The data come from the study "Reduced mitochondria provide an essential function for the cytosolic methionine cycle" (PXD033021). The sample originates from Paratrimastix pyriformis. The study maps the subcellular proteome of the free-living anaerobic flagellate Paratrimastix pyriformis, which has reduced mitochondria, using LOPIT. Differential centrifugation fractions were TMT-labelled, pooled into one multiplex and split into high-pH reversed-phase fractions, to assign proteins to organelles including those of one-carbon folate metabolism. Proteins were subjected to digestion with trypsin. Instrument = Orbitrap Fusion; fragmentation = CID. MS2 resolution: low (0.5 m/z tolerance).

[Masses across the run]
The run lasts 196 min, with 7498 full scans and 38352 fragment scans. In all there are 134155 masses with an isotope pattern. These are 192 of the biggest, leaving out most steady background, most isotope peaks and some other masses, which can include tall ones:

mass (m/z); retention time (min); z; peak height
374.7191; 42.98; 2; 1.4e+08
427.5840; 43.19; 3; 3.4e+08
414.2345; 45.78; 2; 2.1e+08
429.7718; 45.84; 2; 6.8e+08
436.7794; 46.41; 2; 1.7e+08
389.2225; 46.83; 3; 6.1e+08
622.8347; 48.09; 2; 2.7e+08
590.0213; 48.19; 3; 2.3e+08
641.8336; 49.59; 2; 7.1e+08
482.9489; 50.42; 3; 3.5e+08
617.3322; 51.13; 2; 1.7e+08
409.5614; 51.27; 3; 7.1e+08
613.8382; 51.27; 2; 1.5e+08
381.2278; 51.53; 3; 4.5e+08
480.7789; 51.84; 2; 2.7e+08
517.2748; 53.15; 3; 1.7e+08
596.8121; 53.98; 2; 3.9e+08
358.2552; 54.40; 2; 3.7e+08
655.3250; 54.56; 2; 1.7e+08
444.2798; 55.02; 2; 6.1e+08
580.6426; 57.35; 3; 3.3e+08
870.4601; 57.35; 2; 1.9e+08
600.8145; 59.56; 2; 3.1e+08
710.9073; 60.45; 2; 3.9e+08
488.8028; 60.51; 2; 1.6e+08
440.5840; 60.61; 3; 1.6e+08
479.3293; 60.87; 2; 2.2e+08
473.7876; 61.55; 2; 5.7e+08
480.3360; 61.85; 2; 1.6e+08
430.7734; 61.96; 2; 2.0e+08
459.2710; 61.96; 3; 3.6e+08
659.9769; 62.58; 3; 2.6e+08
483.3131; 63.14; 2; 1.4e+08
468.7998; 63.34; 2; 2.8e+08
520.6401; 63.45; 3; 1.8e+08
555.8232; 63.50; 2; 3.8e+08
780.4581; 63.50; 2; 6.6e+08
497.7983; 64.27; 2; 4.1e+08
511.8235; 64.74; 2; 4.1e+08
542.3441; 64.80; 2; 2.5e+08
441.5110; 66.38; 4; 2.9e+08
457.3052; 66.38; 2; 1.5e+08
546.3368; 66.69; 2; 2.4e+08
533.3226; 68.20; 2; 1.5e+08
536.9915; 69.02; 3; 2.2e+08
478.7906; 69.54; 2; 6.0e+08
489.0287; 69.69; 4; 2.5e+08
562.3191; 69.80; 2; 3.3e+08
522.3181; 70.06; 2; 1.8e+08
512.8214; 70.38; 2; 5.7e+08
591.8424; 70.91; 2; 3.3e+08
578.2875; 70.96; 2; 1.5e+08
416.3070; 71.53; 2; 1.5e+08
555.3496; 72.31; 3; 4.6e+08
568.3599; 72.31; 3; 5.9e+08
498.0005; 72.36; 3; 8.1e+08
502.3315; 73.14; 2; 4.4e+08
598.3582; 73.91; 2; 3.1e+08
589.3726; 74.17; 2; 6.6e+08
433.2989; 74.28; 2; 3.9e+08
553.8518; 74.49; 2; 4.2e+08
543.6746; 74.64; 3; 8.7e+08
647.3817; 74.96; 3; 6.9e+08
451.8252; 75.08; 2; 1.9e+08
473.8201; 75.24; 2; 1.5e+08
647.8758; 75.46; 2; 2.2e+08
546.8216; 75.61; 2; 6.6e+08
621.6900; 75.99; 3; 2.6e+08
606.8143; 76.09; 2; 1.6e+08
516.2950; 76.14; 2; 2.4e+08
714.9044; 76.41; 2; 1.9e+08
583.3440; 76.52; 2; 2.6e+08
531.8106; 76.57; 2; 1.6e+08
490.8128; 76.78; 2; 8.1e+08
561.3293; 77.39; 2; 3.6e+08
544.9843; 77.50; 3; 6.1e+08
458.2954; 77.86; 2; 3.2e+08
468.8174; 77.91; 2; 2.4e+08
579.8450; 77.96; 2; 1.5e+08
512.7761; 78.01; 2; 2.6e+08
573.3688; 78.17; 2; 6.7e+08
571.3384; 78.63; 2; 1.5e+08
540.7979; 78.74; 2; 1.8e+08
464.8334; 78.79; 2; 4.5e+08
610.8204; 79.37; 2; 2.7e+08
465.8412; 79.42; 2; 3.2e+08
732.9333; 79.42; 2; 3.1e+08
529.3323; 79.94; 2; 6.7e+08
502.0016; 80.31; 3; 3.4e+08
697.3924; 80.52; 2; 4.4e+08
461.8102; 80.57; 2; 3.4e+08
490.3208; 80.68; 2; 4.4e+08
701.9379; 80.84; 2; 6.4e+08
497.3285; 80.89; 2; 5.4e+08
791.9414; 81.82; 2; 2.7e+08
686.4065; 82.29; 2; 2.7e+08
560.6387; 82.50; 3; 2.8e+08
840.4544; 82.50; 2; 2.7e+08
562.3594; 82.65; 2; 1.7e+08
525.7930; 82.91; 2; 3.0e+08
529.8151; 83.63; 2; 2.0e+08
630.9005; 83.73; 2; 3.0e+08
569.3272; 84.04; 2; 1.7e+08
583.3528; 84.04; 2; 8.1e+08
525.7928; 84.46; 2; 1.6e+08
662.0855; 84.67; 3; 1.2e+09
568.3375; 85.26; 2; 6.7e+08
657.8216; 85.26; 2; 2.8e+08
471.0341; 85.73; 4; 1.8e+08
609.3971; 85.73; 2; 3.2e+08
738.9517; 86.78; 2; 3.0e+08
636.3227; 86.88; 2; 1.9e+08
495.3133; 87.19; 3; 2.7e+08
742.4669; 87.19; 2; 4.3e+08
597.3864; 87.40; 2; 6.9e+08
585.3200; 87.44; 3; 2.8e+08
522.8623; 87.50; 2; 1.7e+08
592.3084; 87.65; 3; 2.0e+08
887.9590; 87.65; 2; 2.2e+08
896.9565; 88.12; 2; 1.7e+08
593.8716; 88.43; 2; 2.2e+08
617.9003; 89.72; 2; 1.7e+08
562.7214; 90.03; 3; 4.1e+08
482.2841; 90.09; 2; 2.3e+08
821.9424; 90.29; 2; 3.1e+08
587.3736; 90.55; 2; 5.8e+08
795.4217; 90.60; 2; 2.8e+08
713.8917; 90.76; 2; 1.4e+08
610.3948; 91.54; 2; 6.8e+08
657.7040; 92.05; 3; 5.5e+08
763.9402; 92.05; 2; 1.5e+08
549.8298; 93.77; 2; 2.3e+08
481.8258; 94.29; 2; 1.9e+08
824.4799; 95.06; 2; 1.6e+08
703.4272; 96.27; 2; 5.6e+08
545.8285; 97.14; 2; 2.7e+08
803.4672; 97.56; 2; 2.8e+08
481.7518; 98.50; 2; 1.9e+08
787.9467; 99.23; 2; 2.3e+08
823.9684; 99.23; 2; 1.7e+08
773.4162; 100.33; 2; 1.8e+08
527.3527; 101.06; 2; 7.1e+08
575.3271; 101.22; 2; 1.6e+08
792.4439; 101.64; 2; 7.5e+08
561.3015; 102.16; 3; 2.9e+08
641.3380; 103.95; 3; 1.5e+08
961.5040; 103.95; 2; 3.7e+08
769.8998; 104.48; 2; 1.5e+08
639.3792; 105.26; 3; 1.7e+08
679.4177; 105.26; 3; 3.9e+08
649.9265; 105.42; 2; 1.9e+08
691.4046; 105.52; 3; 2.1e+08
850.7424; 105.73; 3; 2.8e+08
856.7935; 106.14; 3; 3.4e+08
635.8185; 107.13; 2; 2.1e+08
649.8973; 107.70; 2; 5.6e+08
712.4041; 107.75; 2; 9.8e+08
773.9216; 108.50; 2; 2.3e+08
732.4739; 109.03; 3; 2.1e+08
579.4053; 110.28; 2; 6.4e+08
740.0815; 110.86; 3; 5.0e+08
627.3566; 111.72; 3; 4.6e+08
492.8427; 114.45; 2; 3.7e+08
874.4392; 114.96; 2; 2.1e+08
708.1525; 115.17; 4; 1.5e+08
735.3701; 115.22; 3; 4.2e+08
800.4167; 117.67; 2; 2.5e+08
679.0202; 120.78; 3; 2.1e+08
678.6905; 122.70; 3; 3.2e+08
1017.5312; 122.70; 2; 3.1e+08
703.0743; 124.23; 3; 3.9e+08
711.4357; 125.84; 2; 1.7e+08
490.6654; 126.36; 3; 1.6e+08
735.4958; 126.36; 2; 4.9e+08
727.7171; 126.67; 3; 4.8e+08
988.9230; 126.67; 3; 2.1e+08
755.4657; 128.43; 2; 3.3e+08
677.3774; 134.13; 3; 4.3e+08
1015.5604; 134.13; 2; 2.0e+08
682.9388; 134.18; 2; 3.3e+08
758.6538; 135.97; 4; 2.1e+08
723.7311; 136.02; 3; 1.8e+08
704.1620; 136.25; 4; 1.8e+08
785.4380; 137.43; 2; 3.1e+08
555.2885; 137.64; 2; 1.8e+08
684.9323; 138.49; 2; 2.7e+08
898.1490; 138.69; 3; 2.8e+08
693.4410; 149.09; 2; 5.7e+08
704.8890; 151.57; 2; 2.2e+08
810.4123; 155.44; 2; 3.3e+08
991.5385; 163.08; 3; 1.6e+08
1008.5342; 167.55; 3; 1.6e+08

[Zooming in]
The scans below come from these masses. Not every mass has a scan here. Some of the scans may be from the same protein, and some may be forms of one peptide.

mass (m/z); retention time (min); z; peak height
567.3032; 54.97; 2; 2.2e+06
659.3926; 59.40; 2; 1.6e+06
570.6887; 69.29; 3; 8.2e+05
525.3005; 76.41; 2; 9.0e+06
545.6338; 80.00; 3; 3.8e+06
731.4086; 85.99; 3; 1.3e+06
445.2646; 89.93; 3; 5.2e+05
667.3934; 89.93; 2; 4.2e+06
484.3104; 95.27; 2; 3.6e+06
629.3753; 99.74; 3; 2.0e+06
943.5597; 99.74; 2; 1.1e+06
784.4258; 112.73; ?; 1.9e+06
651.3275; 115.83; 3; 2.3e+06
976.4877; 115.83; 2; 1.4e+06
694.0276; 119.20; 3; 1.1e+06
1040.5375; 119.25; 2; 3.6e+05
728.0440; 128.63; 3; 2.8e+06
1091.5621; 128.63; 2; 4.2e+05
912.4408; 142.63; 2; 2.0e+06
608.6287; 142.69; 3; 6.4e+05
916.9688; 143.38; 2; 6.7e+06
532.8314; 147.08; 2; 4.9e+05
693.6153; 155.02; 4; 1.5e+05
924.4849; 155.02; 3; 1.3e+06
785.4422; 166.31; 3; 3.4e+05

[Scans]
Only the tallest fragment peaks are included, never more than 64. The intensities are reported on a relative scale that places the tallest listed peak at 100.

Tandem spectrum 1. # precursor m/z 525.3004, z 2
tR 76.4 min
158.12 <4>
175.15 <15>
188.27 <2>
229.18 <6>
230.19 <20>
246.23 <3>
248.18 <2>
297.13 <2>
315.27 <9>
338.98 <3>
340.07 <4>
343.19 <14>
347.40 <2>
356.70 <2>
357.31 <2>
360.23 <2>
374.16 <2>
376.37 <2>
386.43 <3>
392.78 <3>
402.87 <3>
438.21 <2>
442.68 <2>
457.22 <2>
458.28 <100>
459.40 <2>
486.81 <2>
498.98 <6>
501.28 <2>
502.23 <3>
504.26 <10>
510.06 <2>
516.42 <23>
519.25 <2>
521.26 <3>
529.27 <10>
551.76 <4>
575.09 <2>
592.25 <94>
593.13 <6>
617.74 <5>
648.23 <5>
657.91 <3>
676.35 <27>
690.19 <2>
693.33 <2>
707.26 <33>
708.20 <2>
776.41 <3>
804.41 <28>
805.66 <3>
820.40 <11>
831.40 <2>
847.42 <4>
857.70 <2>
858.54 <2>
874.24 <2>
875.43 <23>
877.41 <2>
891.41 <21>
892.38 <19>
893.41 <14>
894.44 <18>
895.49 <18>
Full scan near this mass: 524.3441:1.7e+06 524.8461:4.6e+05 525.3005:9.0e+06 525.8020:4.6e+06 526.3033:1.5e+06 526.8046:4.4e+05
Potential peptides:
#1 [TMT6plex]-IDAFQAR 99%
From: RhoGEF domain (PAPYR_6273, A0ABQ8UHZ3)
Annotation: y1 = 175.15; y2 = 246.23; y3 = 374.16; y4 = 521.26; y5 = 592.25; y6 = 707.26; b1 = 343.19; b2 = 458.28; b3 = 529.27; b4 = 676.35; b5 = 804.41; b6 = 875.43; y1-NH3 = 158.12; y2-NH3 = 229.18; y4-NH3 = 504.26; y6-NH3 = 690.19; a1 = 315.27; a3 = 501.28; a5 = 776.41; a6 = 847.42; precursor-H2O 2+ = 516.42; b2 M+1 = 459.40; y5 M+1 = 593.13; y6 M+1 = 708.20

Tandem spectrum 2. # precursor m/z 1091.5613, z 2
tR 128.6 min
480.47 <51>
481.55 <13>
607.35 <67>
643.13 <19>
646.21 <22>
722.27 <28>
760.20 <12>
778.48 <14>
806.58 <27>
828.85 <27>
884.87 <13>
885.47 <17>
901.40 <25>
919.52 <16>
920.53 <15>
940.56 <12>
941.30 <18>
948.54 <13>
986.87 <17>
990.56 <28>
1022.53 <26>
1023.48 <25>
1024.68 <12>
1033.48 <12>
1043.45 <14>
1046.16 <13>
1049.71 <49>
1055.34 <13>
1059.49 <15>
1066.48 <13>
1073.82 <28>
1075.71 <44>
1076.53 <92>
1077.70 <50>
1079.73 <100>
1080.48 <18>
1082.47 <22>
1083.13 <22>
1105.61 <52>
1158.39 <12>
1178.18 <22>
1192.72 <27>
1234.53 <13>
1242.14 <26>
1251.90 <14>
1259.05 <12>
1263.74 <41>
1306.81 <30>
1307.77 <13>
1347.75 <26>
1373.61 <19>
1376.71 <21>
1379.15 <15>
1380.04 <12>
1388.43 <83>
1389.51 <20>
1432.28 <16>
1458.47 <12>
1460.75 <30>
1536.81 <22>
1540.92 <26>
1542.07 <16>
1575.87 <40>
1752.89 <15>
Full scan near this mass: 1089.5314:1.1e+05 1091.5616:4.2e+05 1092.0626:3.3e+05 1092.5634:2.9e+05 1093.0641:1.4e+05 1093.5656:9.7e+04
Potential peptides:
#1 [TMT6plex]-TVSEC[Carbamidomethyl]LADELIN[Deamidated]C[Carbamidomethyl]AK[TMT6plex] 99%
From: 40S ribosomal protein S5-2 (PAPYR_2054, A0ABQ8UT22)
Annotation: y3 = 607.35; y6 = 948.54; y7 = 1077.70; y8 = 1192.72; y9 = 1263.74; y10 = 1376.71; y11 = 1536.81; y13 = 1752.89; b5 = 806.58; b6 = 919.52; b7 = 990.56; b8 = 1105.61; b9 = 1234.53; b10 = 1347.75; b11 = 1460.75; b12 = 1575.87; a5 = 778.48

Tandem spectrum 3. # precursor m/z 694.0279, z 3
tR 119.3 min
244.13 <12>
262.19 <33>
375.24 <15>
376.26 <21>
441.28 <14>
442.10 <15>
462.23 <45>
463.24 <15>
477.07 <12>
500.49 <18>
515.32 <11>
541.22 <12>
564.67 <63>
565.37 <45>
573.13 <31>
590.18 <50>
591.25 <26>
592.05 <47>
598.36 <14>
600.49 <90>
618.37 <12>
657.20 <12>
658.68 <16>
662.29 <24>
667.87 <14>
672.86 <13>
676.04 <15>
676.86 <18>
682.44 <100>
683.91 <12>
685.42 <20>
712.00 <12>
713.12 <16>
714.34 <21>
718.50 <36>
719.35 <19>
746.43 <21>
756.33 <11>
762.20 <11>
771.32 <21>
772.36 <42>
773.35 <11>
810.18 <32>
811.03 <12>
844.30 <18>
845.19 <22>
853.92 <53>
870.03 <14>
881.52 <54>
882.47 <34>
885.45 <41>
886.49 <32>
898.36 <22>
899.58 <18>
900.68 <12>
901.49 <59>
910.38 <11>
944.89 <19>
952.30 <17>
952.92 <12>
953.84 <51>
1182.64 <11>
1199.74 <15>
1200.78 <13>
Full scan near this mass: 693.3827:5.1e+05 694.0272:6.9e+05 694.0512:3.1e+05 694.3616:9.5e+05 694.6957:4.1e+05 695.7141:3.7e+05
Potential peptides:
#1 [TMT6plex]-WVEQINEAYQQSISR 99%
From: RhoGEF domain (PAPYR_6273, A0ABQ8UHZ3)
Annotation: y2 = 262.19; y3 = 375.24; y4 = 462.23; y5 = 590.18; y6 = 718.50; y7 = 881.52; y7 2+ = 441.28; y8 = 952.30; y8 2+ = 477.07; y9 2+ = 541.22; y10 2+ = 598.36; b2 = 515.32; b4 = 772.36; b5 = 885.45; b7 2+ = 564.67; b8 = 1199.74; b8 2+ = 600.49; b11 2+ = 810.18; b12 2+ = 853.92; b13 2+ = 910.38; b14 2+ = 953.84; y2-H2O = 244.13; b9-H2O 2+ = 672.86; y4 M+1 = 463.24; y5 M+1 = 591.25; y6 M+1 = 719.35; b4 M+1 = 773.35; y7 M+1 = 882.47; b8 M+1 = 1200.78

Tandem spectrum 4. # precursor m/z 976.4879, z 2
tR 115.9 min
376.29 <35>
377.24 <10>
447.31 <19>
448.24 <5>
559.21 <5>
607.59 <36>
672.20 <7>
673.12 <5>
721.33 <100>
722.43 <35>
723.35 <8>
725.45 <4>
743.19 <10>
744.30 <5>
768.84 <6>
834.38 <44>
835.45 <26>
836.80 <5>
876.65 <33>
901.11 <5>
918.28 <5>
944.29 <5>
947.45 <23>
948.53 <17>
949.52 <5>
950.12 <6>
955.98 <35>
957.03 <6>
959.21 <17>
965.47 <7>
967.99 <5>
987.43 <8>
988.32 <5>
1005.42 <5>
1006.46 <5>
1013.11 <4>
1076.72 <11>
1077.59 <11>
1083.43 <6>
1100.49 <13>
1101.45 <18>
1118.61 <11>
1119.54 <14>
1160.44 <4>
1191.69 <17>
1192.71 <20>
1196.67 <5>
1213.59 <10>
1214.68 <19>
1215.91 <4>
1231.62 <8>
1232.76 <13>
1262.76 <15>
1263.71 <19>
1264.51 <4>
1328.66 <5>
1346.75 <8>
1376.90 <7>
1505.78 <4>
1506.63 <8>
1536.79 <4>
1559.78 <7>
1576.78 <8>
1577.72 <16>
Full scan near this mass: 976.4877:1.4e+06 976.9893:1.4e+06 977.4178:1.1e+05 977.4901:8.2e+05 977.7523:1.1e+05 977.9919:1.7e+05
Potential peptides:
#1 TVSEC[Carbamidomethyl]LADELINC[Carbamidomethyl]AK[TMT6plex] 99%
From: 40S ribosomal protein S5-2 (PAPYR_2054, A0ABQ8UT22)
Annotation: y1 = 376.29; y2 = 447.31; y3 = 607.59; y4 = 721.33; y5 = 834.38; y6 = 947.45; y7 = 1076.72; y8 = 1191.69; y9 = 1262.76; b9 = 1005.42; b10 = 1118.61; b11 = 1231.62; b13 = 1505.78; b14 = 1576.78; b5-H2O = 559.21; b6-H2O = 672.20; b9-H2O = 987.43; b10-H2O = 1100.49; b11-H2O = 1213.59; b12-NH3 = 1328.66; b14-NH3 = 1559.78; y13 2+ or b8 = 876.65; y1 M+1 = 377.24; y2 M+1 = 448.24; y4 M+1 = 722.43; y5 M+1 = 835.45; y6 M+1 = 948.53; b9-H2O M+1 = 988.32

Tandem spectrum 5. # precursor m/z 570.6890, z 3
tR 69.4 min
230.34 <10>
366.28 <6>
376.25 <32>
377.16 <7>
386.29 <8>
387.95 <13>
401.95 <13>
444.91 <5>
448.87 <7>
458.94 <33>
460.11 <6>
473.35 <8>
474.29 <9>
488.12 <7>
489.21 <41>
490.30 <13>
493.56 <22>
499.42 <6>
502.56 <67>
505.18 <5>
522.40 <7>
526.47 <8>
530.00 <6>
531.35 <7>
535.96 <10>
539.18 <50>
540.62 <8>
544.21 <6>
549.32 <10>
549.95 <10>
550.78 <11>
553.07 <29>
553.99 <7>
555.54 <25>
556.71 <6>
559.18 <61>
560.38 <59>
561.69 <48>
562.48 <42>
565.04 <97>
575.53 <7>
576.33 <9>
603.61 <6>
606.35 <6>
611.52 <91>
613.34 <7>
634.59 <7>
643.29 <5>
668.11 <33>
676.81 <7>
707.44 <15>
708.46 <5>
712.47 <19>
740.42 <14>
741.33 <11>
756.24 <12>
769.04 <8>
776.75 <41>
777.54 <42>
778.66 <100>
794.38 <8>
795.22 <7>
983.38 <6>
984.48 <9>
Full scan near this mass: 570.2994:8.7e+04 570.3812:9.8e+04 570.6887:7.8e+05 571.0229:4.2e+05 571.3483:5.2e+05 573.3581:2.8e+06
Potential peptides:
#1 [TMT6plex]-K[TMT6plex]GSANSFAIK[TMT6plex] 99%
From: 40S ribosomal protein S5-2 (PAPYR_2054, A0ABQ8UT22)
Annotation: y1 = 376.25; y2 = 489.21; y4 = 707.44; y5 = 794.38; b3 2+ = 366.28; b4 2+ = 401.95; b5 2+ = 458.94; b6 2+ = 502.56; b7 2+ = 576.33; b8 2+ = 611.52; b9 2+ = 668.11; b6-H2O 2+ = 493.56; precursor-H2O 3+ = 565.04; y1 M+1 = 377.16; y4 M+1 = 708.46

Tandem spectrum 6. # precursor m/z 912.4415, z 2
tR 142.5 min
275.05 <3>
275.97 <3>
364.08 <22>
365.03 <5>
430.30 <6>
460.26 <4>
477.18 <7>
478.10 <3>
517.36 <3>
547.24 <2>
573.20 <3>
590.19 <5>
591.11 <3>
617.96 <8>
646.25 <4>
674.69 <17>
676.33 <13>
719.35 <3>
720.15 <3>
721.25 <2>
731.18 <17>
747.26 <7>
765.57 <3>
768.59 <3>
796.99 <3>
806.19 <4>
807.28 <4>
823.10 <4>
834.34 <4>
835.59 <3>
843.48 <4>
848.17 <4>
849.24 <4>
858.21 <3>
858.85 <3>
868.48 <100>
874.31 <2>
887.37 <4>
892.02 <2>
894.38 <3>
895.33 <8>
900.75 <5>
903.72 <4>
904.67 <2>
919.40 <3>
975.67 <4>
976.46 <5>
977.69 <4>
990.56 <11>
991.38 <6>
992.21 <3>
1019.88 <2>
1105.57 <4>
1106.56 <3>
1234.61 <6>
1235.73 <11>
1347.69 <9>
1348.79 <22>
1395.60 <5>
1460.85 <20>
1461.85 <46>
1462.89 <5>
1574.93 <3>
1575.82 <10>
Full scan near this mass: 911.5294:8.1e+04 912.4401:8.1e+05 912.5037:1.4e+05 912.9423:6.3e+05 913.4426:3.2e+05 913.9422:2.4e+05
Against scan 2, this peptide measures about 358.24 Da lighter. Shared peaks include that scan's b6, b7, b8, b9, b10 and b11. Moved by the same mass: scan 2's y6 to 590.19 (y5 here), y7 to 719.35 (y6 here), y8 to 834.34 (y7 here).
Potential peptides:
#1 [TMT6plex]-TVSEC[Carbamidomethyl]LADELINC[Carbamidomethyl]A 99%
From: 40S ribosomal protein S5-2 (PAPYR_2054, A0ABQ8UT22)
Annotation: y3 = 364.08; y4 = 477.18; y5 = 590.19; y6 = 719.35; y7 = 834.34; b2 = 430.30; b3 = 517.36; b4 = 646.25; b6 = 919.40; b7 = 990.56; b8 = 1105.57; b9 = 1234.61; b10 = 1347.69; b11 = 1460.85; b12 = 1574.93; y4-NH3 = 460.26; y5-NH3 = 573.20; y8-H2O = 887.37; y3 M+1 = 365.03; y4 M+1 = 478.10; b7 M+1 = 991.38; b8 M+1 = 1106.56

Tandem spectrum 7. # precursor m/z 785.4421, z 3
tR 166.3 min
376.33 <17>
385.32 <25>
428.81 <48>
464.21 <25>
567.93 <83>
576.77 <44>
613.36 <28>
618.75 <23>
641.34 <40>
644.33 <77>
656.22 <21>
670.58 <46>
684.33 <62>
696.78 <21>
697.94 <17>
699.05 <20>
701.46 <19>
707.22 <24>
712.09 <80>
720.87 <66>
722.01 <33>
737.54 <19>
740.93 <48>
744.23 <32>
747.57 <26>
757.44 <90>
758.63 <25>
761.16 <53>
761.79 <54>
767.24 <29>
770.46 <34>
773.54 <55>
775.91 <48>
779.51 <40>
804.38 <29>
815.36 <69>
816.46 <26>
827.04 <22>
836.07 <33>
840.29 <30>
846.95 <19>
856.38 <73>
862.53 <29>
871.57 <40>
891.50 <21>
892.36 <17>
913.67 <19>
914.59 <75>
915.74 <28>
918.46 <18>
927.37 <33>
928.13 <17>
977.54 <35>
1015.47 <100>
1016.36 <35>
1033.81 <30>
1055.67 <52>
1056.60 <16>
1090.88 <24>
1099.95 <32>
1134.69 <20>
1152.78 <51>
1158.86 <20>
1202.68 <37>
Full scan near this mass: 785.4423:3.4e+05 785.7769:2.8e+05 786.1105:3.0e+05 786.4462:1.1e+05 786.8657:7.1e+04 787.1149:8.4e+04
Potential peptides:
#1 [TMT6plex]-SLVDLVAQFHTVMAPVLER 99%
From: Uncharacterized protein (PAPYR_4617, A0ABQ8UJC0)
Annotation: y5 = 613.36; y6 = 684.33; y7 = 815.36; y8 = 914.59; y9 = 1015.47; y10 2+ = 576.77; y16 2+ = 913.67; b4 = 644.33; b5 = 757.44; b8 = 1055.67; b9 = 1202.68; b10 2+ = 670.58; b11 2+ = 720.87; b12 2+ = 770.46; b13 2+ = 836.07; b14 2+ = 871.57; b18 2+ = 1090.88; y15-H2O 2+ = 846.95; b13-H2O 2+ = 827.04; b14-H2O 2+ = 862.53; y15 2+ or b6 = 856.38; precursor-H2O 3+ = 779.51; b5 M+1 = 758.63; y7 M+1 = 816.46; y8 M+1 = 915.74; y9 M+1 = 1016.36; b8 M+1 = 1056.60

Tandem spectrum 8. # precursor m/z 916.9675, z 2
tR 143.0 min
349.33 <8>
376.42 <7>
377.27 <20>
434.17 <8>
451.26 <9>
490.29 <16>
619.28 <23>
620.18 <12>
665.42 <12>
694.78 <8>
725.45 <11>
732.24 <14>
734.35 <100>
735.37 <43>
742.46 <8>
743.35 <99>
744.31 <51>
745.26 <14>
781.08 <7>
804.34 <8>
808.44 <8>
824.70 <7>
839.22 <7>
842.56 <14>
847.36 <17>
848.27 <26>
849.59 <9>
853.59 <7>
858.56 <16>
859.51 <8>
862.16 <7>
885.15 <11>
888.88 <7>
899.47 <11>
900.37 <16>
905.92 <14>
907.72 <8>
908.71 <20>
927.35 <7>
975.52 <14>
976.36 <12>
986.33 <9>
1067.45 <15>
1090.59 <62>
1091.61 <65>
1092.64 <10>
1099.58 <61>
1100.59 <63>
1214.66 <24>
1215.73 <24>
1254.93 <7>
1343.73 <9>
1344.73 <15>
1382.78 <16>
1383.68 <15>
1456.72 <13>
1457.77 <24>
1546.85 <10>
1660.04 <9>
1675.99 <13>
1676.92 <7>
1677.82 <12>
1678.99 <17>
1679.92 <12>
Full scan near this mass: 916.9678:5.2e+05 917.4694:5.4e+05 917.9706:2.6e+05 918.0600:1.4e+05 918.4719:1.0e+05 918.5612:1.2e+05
Potential peptides:
#1 [TMT6plex]-FLEDLQDYEYLR 99%
From: Uncharacterized protein (PAPYR_10204, A0ABQ8U6G9)
Annotation: y3 = 451.26; y5 = 743.35; y6 = 858.56; y7 = 986.33; y8 = 1099.58; y9 = 1214.66; y10 = 1343.73; y11 = 1456.72; b1 = 377.27; b2 = 490.29; b3 = 619.28; b4 = 734.35; b5 = 847.36; b6 = 975.52; b7 = 1090.59; b9 = 1382.78; y3-NH3 = 434.17; y5-H2O = 725.45; a1 = 349.33; b3 M+1 = 620.18; b4 M+1 = 735.37; y5 M+1 = 744.31; y6 M+1 = 859.51; b9 M+1 = 1383.68

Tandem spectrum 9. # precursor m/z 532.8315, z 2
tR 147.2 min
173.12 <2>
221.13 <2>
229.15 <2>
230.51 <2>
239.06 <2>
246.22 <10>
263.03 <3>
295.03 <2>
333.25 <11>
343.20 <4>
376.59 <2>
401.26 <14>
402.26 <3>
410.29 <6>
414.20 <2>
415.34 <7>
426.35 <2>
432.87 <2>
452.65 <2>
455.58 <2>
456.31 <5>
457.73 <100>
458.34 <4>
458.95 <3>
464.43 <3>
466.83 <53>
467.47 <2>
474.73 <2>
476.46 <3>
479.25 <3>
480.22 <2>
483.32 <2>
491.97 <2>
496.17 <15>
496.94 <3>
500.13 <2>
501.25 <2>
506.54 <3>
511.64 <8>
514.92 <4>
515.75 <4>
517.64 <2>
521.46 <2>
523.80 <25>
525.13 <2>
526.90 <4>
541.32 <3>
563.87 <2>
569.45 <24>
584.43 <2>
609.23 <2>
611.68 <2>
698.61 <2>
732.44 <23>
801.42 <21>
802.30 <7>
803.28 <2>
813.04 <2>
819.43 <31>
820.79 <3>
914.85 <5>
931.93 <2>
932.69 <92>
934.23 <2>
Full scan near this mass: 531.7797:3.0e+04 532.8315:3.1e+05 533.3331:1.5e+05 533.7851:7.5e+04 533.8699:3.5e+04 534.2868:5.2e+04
Potential peptides:
#1 [TMT6plex]-LLIYSLN 99%
From: Uncharacterized protein (PAPYR_3381, A0ABQ8UQP6)
Annotation: y2 = 246.22; y3 = 333.25; y4 = 496.17; y5 = 609.23; b1 = 343.20; b2 = 456.31; b3 = 569.45; b4 = 732.44; b5 = 819.43; b6 = 932.69; y4-NH3 = 479.25; b5-H2O = 801.42; a3 = 541.32; precursor-H2O 2+ = 523.80; b5-H2O M+1 = 802.30

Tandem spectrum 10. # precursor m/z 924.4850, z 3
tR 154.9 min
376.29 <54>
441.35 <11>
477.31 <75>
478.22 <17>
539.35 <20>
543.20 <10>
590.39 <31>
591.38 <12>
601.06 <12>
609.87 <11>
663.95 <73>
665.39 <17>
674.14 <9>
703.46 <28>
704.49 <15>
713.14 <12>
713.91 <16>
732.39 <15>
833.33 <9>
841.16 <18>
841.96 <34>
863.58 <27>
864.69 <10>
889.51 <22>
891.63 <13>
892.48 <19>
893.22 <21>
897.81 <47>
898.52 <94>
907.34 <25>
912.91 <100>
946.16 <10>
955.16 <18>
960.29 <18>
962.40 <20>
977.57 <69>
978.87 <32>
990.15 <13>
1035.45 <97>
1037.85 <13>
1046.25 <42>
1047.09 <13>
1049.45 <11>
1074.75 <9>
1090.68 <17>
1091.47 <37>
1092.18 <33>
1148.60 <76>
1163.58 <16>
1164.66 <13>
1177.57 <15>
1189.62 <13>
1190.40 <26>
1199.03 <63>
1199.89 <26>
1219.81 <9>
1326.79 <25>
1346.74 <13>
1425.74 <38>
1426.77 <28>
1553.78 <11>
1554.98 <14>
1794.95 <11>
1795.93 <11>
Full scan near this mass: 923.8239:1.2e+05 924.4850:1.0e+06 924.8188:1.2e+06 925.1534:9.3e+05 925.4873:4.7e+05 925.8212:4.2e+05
Potential peptides:
#1 [TMT6plex]-ELMETESNYVQQLNC[Carbamidomethyl]LLTK[TMT6plex] 99%
From: RhoGEF domain (PAPYR_6273, A0ABQ8UHZ3)
Annotation: y1 = 376.29; y2 = 477.31; y3 = 590.39; y4 = 703.46; y5 = 863.58; y6 = 977.57; y7 = 1090.68; y8 2+ = 609.87; y9 = 1346.74; y9 2+ = 674.14; b4 = 732.39; b5 = 833.33; b6 = 962.40; b7 = 1049.45; b8 = 1163.58; b9 2+ = 663.95; b10 = 1425.74; b11 = 1553.78; b13 = 1794.95; b13 2+ = 897.81; b14 2+ = 955.16; b15 2+ = 1035.45; b16 2+ = 1091.47; b18 2+ = 1199.03; b14-H2O 2+ = 946.16; b18-H2O 2+ = 1189.62; y2 M+1 = 478.22; y3 M+1 = 591.38; y4 M+1 = 704.49; y5 M+1 = 864.69; b8 M+1 = 1164.66; b10 M+1 = 1426.77; b13 M+1 = 1795.93

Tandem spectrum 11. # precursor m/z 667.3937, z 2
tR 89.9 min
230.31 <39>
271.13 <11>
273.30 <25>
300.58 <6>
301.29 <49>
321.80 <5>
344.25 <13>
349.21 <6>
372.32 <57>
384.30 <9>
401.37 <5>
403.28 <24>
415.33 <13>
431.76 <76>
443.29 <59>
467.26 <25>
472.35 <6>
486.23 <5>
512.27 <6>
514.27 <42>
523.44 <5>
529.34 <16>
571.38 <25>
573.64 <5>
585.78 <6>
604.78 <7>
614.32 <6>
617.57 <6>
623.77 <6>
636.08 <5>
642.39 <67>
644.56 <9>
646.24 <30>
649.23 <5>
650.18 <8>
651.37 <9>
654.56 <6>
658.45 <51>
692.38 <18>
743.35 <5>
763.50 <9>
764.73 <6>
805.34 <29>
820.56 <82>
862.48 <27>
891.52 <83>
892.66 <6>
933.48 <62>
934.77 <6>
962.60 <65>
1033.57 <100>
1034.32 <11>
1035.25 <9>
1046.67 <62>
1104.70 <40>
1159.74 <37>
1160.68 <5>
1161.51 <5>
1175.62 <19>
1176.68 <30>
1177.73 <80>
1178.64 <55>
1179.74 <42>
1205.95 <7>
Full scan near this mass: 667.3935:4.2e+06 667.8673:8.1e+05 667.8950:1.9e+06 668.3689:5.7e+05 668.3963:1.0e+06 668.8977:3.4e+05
Potential peptides:
#1 [TMT6plex]-AAAAGAYGALLR 99%
From: Uncharacterized protein (PAPYR_3381, A0ABQ8UQP6)
Annotation: y3 = 401.37; y4 = 472.35; y5 = 529.34; y6 = 692.38; y7 = 763.50; y8 = 820.56; y9 = 891.52; y10 = 962.60; y11 = 1033.57; b1 = 301.29; b2 = 372.32; b3 = 443.29; b4 = 514.27; b5 = 571.38; b6 = 642.39; b7 = 805.34; b8 = 862.48; b9 = 933.48; b10 = 1046.67; b11 = 1159.74; y2-NH3 = 271.13; y3-NH3 = 384.30; y5-NH3 = 512.27; a1 = 273.30; a2 = 344.25; a3 = 415.33; a4 = 486.23; a6 = 614.32; precursor-H2O 2+ = 658.45; y9 M+1 = 892.66; b11 M+1 = 1160.68

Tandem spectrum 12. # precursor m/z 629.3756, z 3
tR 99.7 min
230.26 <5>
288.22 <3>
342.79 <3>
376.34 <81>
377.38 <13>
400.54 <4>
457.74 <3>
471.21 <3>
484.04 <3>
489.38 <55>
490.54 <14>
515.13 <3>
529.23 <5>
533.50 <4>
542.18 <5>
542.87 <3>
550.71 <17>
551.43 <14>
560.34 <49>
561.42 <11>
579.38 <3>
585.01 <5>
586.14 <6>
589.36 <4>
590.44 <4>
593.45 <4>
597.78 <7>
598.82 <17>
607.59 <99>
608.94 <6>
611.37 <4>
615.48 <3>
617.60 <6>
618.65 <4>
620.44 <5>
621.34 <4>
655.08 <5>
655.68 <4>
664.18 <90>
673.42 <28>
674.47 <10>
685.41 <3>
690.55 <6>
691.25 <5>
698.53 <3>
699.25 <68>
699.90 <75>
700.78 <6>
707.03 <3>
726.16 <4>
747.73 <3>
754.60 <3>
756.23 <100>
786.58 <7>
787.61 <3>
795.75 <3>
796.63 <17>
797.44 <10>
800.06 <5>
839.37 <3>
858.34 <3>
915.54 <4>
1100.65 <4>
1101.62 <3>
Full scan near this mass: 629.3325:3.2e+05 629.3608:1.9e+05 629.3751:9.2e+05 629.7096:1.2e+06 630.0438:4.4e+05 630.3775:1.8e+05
Potential peptides:
#1 [TMT6plex]-VAESNQNQLLAIK[TMT6plex] 99%
From: RhoGEF domain (PAPYR_6273, A0ABQ8UHZ3)
Annotation: y1 = 376.34; y2 = 489.38; y3 = 560.34; y4 = 673.42; y5 = 786.58; b3 = 529.23; b6 = 858.34; b8 = 1100.65; b8 2+ = 550.71; b9 2+ = 607.59; b10 2+ = 664.18; b11 2+ = 699.25; b12 2+ = 756.23; y1 M+1 = 377.38; y2 M+1 = 490.54; y3 M+1 = 561.42; y4 M+1 = 674.47; y5 M+1 = 787.61

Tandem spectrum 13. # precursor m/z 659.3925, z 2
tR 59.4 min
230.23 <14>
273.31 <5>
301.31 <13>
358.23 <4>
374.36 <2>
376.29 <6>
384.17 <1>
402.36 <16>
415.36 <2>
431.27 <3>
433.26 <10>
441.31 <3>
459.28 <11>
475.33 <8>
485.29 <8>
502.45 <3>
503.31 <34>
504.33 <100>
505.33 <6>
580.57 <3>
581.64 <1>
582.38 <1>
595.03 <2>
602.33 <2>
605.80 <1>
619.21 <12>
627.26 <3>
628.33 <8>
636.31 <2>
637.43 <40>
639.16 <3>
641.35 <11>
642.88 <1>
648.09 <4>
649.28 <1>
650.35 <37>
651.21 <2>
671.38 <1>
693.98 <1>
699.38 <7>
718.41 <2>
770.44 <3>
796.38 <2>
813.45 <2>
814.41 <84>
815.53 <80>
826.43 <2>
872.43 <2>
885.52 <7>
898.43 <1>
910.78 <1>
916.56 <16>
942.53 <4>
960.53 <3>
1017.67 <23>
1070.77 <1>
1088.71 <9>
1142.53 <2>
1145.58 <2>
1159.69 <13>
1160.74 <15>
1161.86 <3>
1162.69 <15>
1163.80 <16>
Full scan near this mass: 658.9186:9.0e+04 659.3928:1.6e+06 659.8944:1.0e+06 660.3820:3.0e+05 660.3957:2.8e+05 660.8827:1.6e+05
Potential peptides:
#1 [TMT6plex]-ATTPVDAGK[TMT6plex] 99%
From: RhoGEF domain (PAPYR_6273, A0ABQ8UHZ3)
Annotation: y1 = 376.29; y2 = 433.26; y3 = 504.33; y4 = 619.21; y5 = 718.41; y6 = 815.53; y7 = 916.56; y8 = 1017.67; b1 = 301.31; b2 = 402.36; b3 = 503.31; b5 = 699.38; b6 = 814.41; b7 = 885.52; b8 = 942.53; y1-H2O = 358.23; y2-H2O = 415.36; b3-H2O = 485.29; a1 = 273.31; a2 = 374.36; a3 = 475.33; precursor-H2O 2+ = 650.35; y3 M+1 = 505.33

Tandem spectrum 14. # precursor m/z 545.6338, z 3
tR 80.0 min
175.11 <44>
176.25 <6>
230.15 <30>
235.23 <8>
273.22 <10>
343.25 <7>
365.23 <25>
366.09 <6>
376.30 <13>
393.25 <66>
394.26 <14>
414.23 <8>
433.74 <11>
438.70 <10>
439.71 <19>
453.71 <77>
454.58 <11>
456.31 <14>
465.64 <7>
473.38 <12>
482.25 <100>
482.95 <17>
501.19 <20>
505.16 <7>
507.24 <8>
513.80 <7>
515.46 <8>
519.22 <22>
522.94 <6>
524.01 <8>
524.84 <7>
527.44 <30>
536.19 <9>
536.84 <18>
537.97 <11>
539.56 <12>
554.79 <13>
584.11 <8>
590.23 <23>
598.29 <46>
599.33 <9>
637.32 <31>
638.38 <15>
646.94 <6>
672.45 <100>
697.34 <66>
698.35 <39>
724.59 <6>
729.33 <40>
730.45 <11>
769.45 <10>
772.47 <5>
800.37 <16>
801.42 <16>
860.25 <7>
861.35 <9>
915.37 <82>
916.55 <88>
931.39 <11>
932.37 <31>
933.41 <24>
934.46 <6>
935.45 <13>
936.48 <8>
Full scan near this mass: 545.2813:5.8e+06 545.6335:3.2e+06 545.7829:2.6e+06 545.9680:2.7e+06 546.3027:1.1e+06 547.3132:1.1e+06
Potential peptides:
#1 [TMT6plex]-ALEEPHMAALAPR 99%
From: Uncharacterized protein (PAPYR_3381, A0ABQ8UQP6)
Annotation: y1 = 175.11; y3 = 343.25; y4 = 456.31; y5 = 527.44; y6 = 598.29; y7 = 729.33; y8 2+ = 433.74; y9 2+ = 482.25; b2 = 414.23; b4 = 672.45; b5 = 769.45; b6 2+ = 453.71; b7 2+ = 519.22; b8 2+ = 554.79; b9 2+ = 590.23; b10 2+ = 646.94; a1 = 273.22; a3 = 515.46; y7 2+ or y10 3+ = 365.23; y6 M+1 = 599.33; y7 M+1 = 730.45

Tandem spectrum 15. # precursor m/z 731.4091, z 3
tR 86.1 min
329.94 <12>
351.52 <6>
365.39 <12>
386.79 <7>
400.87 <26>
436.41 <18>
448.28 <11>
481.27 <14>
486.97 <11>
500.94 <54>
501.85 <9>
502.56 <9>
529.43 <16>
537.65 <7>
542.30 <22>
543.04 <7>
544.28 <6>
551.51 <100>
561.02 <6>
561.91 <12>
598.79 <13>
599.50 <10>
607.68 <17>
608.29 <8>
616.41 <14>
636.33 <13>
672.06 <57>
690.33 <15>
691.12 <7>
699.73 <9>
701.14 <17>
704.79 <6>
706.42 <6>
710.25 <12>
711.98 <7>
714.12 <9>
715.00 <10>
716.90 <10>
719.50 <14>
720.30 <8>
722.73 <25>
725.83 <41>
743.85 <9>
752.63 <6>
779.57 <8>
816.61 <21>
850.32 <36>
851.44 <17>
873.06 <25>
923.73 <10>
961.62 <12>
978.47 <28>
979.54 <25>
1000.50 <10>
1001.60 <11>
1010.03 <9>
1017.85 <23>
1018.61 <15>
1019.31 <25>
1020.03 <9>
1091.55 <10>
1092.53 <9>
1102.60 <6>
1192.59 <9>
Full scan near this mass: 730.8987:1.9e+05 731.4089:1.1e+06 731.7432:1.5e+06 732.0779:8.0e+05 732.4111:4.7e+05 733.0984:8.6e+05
Potential peptides:
#1 [TMT6plex]-K[TMT6plex]AAAAETLQC[Carbamidomethyl]ELTTAR 99%
From: RhoGEF domain (PAPYR_6273, A0ABQ8UHZ3)
Annotation: y4 = 448.28; y6 = 690.33; y7 = 850.32; y8 = 978.47; y9 = 1091.55; y10 = 1192.59; b2 2+ = 329.94; b3 2+ = 365.39; b4 2+ = 400.87; b5 2+ = 436.41; b6 = 1000.50; b6 2+ = 500.94; b7 2+ = 551.51; b8 2+ = 608.29; b9 2+ = 672.06; b11 2+ = 816.61; b12 2+ = 873.06; b13 2+ = 923.73; b15 2+ = 1010.03; y7 M+1 = 851.44

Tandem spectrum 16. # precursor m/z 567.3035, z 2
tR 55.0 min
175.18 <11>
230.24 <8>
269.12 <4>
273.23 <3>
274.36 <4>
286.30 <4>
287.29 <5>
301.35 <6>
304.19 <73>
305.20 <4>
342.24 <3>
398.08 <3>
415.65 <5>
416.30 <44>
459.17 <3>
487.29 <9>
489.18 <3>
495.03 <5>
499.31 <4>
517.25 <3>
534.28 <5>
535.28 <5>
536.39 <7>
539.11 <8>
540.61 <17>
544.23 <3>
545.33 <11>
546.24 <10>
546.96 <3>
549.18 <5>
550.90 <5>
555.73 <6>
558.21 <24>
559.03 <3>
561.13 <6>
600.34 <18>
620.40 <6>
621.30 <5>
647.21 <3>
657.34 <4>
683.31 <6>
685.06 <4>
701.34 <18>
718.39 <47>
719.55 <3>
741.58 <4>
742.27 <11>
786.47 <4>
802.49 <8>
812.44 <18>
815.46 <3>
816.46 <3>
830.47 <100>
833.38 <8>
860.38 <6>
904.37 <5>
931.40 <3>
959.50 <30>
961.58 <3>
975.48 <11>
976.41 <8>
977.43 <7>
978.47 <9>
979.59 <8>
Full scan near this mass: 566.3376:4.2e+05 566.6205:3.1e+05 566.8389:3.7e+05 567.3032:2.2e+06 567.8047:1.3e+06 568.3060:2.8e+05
Potential peptides:
#1 [TMT6plex]-ADALTEER 99%
From: RhoGEF domain (PAPYR_6273, A0ABQ8UHZ3)
Annotation: y1 = 175.18; y2 = 304.19; y4 = 534.28; y6 = 718.39; y7 = 833.38; b1 = 301.35; b2 = 416.30; b3 = 487.29; b4 = 600.34; b6 = 830.47; b7 = 959.50; y4-NH3 = 517.25; y7-H2O = 815.46; y7-NH3 = 816.46; b6-H2O = 812.44; a1 = 273.23; a6 = 802.49; b5 or y6-NH3 = 701.34; precursor-H2O 2+ = 558.21; y6 M+1 = 719.55

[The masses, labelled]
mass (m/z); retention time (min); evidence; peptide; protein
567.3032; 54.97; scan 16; [TMT6plex]-ADALTEER; RhoGEF domain (A0ABQ8UHZ3)
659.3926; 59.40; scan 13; [TMT6plex]-ATTPVDAGK[TMT6plex]; RhoGEF domain (A0ABQ8UHZ3)
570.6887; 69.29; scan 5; [TMT6plex]-K[TMT6plex]GSANSFAIK[TMT6plex]; 40S ribosomal protein S5-2 (A0ABQ8UT22)
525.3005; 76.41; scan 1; [TMT6plex]-IDAFQAR; RhoGEF domain (A0ABQ8UHZ3)
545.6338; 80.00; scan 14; [TMT6plex]-ALEEPHMAALAPR; Uncharacterized protein (A0ABQ8UQP6)
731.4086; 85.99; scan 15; [TMT6plex]-K[TMT6plex]AAAAETLQC[Carbamidomethyl]ELTTAR; RhoGEF domain (A0ABQ8UHZ3)
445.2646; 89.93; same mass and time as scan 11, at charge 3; [TMT6plex]-AAAAGAYGALLR; Uncharacterized protein (A0ABQ8UQP6)
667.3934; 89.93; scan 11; [TMT6plex]-AAAAGAYGALLR; Uncharacterized protein (A0ABQ8UQP6)
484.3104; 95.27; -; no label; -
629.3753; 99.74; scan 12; [TMT6plex]-VAESNQNQLLAIK[TMT6plex]; RhoGEF domain (A0ABQ8UHZ3)
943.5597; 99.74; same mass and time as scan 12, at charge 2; [TMT6plex]-VAESNQNQLLAIK[TMT6plex]; RhoGEF domain (A0ABQ8UHZ3)
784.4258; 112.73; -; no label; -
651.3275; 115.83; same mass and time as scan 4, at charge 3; TVSEC[Carbamidomethyl]LADELINC[Carbamidomethyl]AK[TMT6plex]; 40S ribosomal protein S5-2 (A0ABQ8UT22)
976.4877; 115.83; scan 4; TVSEC[Carbamidomethyl]LADELINC[Carbamidomethyl]AK[TMT6plex]; 40S ribosomal protein S5-2 (A0ABQ8UT22)
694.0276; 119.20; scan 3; [TMT6plex]-WVEQINEAYQQSISR; RhoGEF domain (A0ABQ8UHZ3)
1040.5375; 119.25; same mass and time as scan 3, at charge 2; [TMT6plex]-WVEQINEAYQQSISR; RhoGEF domain (A0ABQ8UHZ3)
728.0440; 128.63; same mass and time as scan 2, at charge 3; [TMT6plex]-TVSEC[Carbamidomethyl]LADELIN[Deamidated]C[Carbamidomethyl]AK[TMT6plex]; 40S ribosomal protein S5-2 (A0ABQ8UT22)
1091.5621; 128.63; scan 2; [TMT6plex]-TVSEC[Carbamidomethyl]LADELIN[Deamidated]C[Carbamidomethyl]AK[TMT6plex]; 40S ribosomal protein S5-2 (A0ABQ8UT22)
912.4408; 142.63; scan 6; [TMT6plex]-TVSEC[Carbamidomethyl]LADELINC[Carbamidomethyl]A; 40S ribosomal protein S5-2 (A0ABQ8UT22)
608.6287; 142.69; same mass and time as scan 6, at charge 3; [TMT6plex]-TVSEC[Carbamidomethyl]LADELINC[Carbamidomethyl]A; 40S ribosomal protein S5-2 (A0ABQ8UT22)
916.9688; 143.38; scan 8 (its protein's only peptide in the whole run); [TMT6plex]-FLEDLQDYEYLR; Uncharacterized protein (A0ABQ8U6G9) (rests on one peptide)
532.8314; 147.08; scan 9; [TMT6plex]-LLIYSLN; Uncharacterized protein (A0ABQ8UQP6)
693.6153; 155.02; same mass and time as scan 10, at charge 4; [TMT6plex]-ELMETESNYVQQLNC[Carbamidomethyl]LLTK[TMT6plex]; RhoGEF domain (A0ABQ8UHZ3)
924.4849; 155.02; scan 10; [TMT6plex]-ELMETESNYVQQLNC[Carbamidomethyl]LLTK[TMT6plex]; RhoGEF domain (A0ABQ8UHZ3)
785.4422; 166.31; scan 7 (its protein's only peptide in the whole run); [TMT6plex]-SLVDLVAQFHTVMAPVLER; Uncharacterized protein (A0ABQ8UJC0) (rests on one peptide)

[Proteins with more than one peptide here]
- Scans 1, 3, 10, 12, 13, 15 and 16: 7 peptides of RhoGEF domain (PAPYR_6273, A0ABQ8UHZ3). These scans cover residues 72-84, 93-99, 152-167, 202-209, 418-436 and 707-730 of its 758 residues.
- Scans 2, 4, 5 and 6: 3 peptides of 40S ribosomal protein S5-2 (PAPYR_2054, A0ABQ8UT22). These scans cover residues 157-180 of its 193 residues.
- Scans 9, 11 and 14: 3 peptides of Uncharacterized protein (PAPYR_3381, A0ABQ8UQP6). These scans cover residues 24-30, 615-626 and 776-788 of its 1272 residues.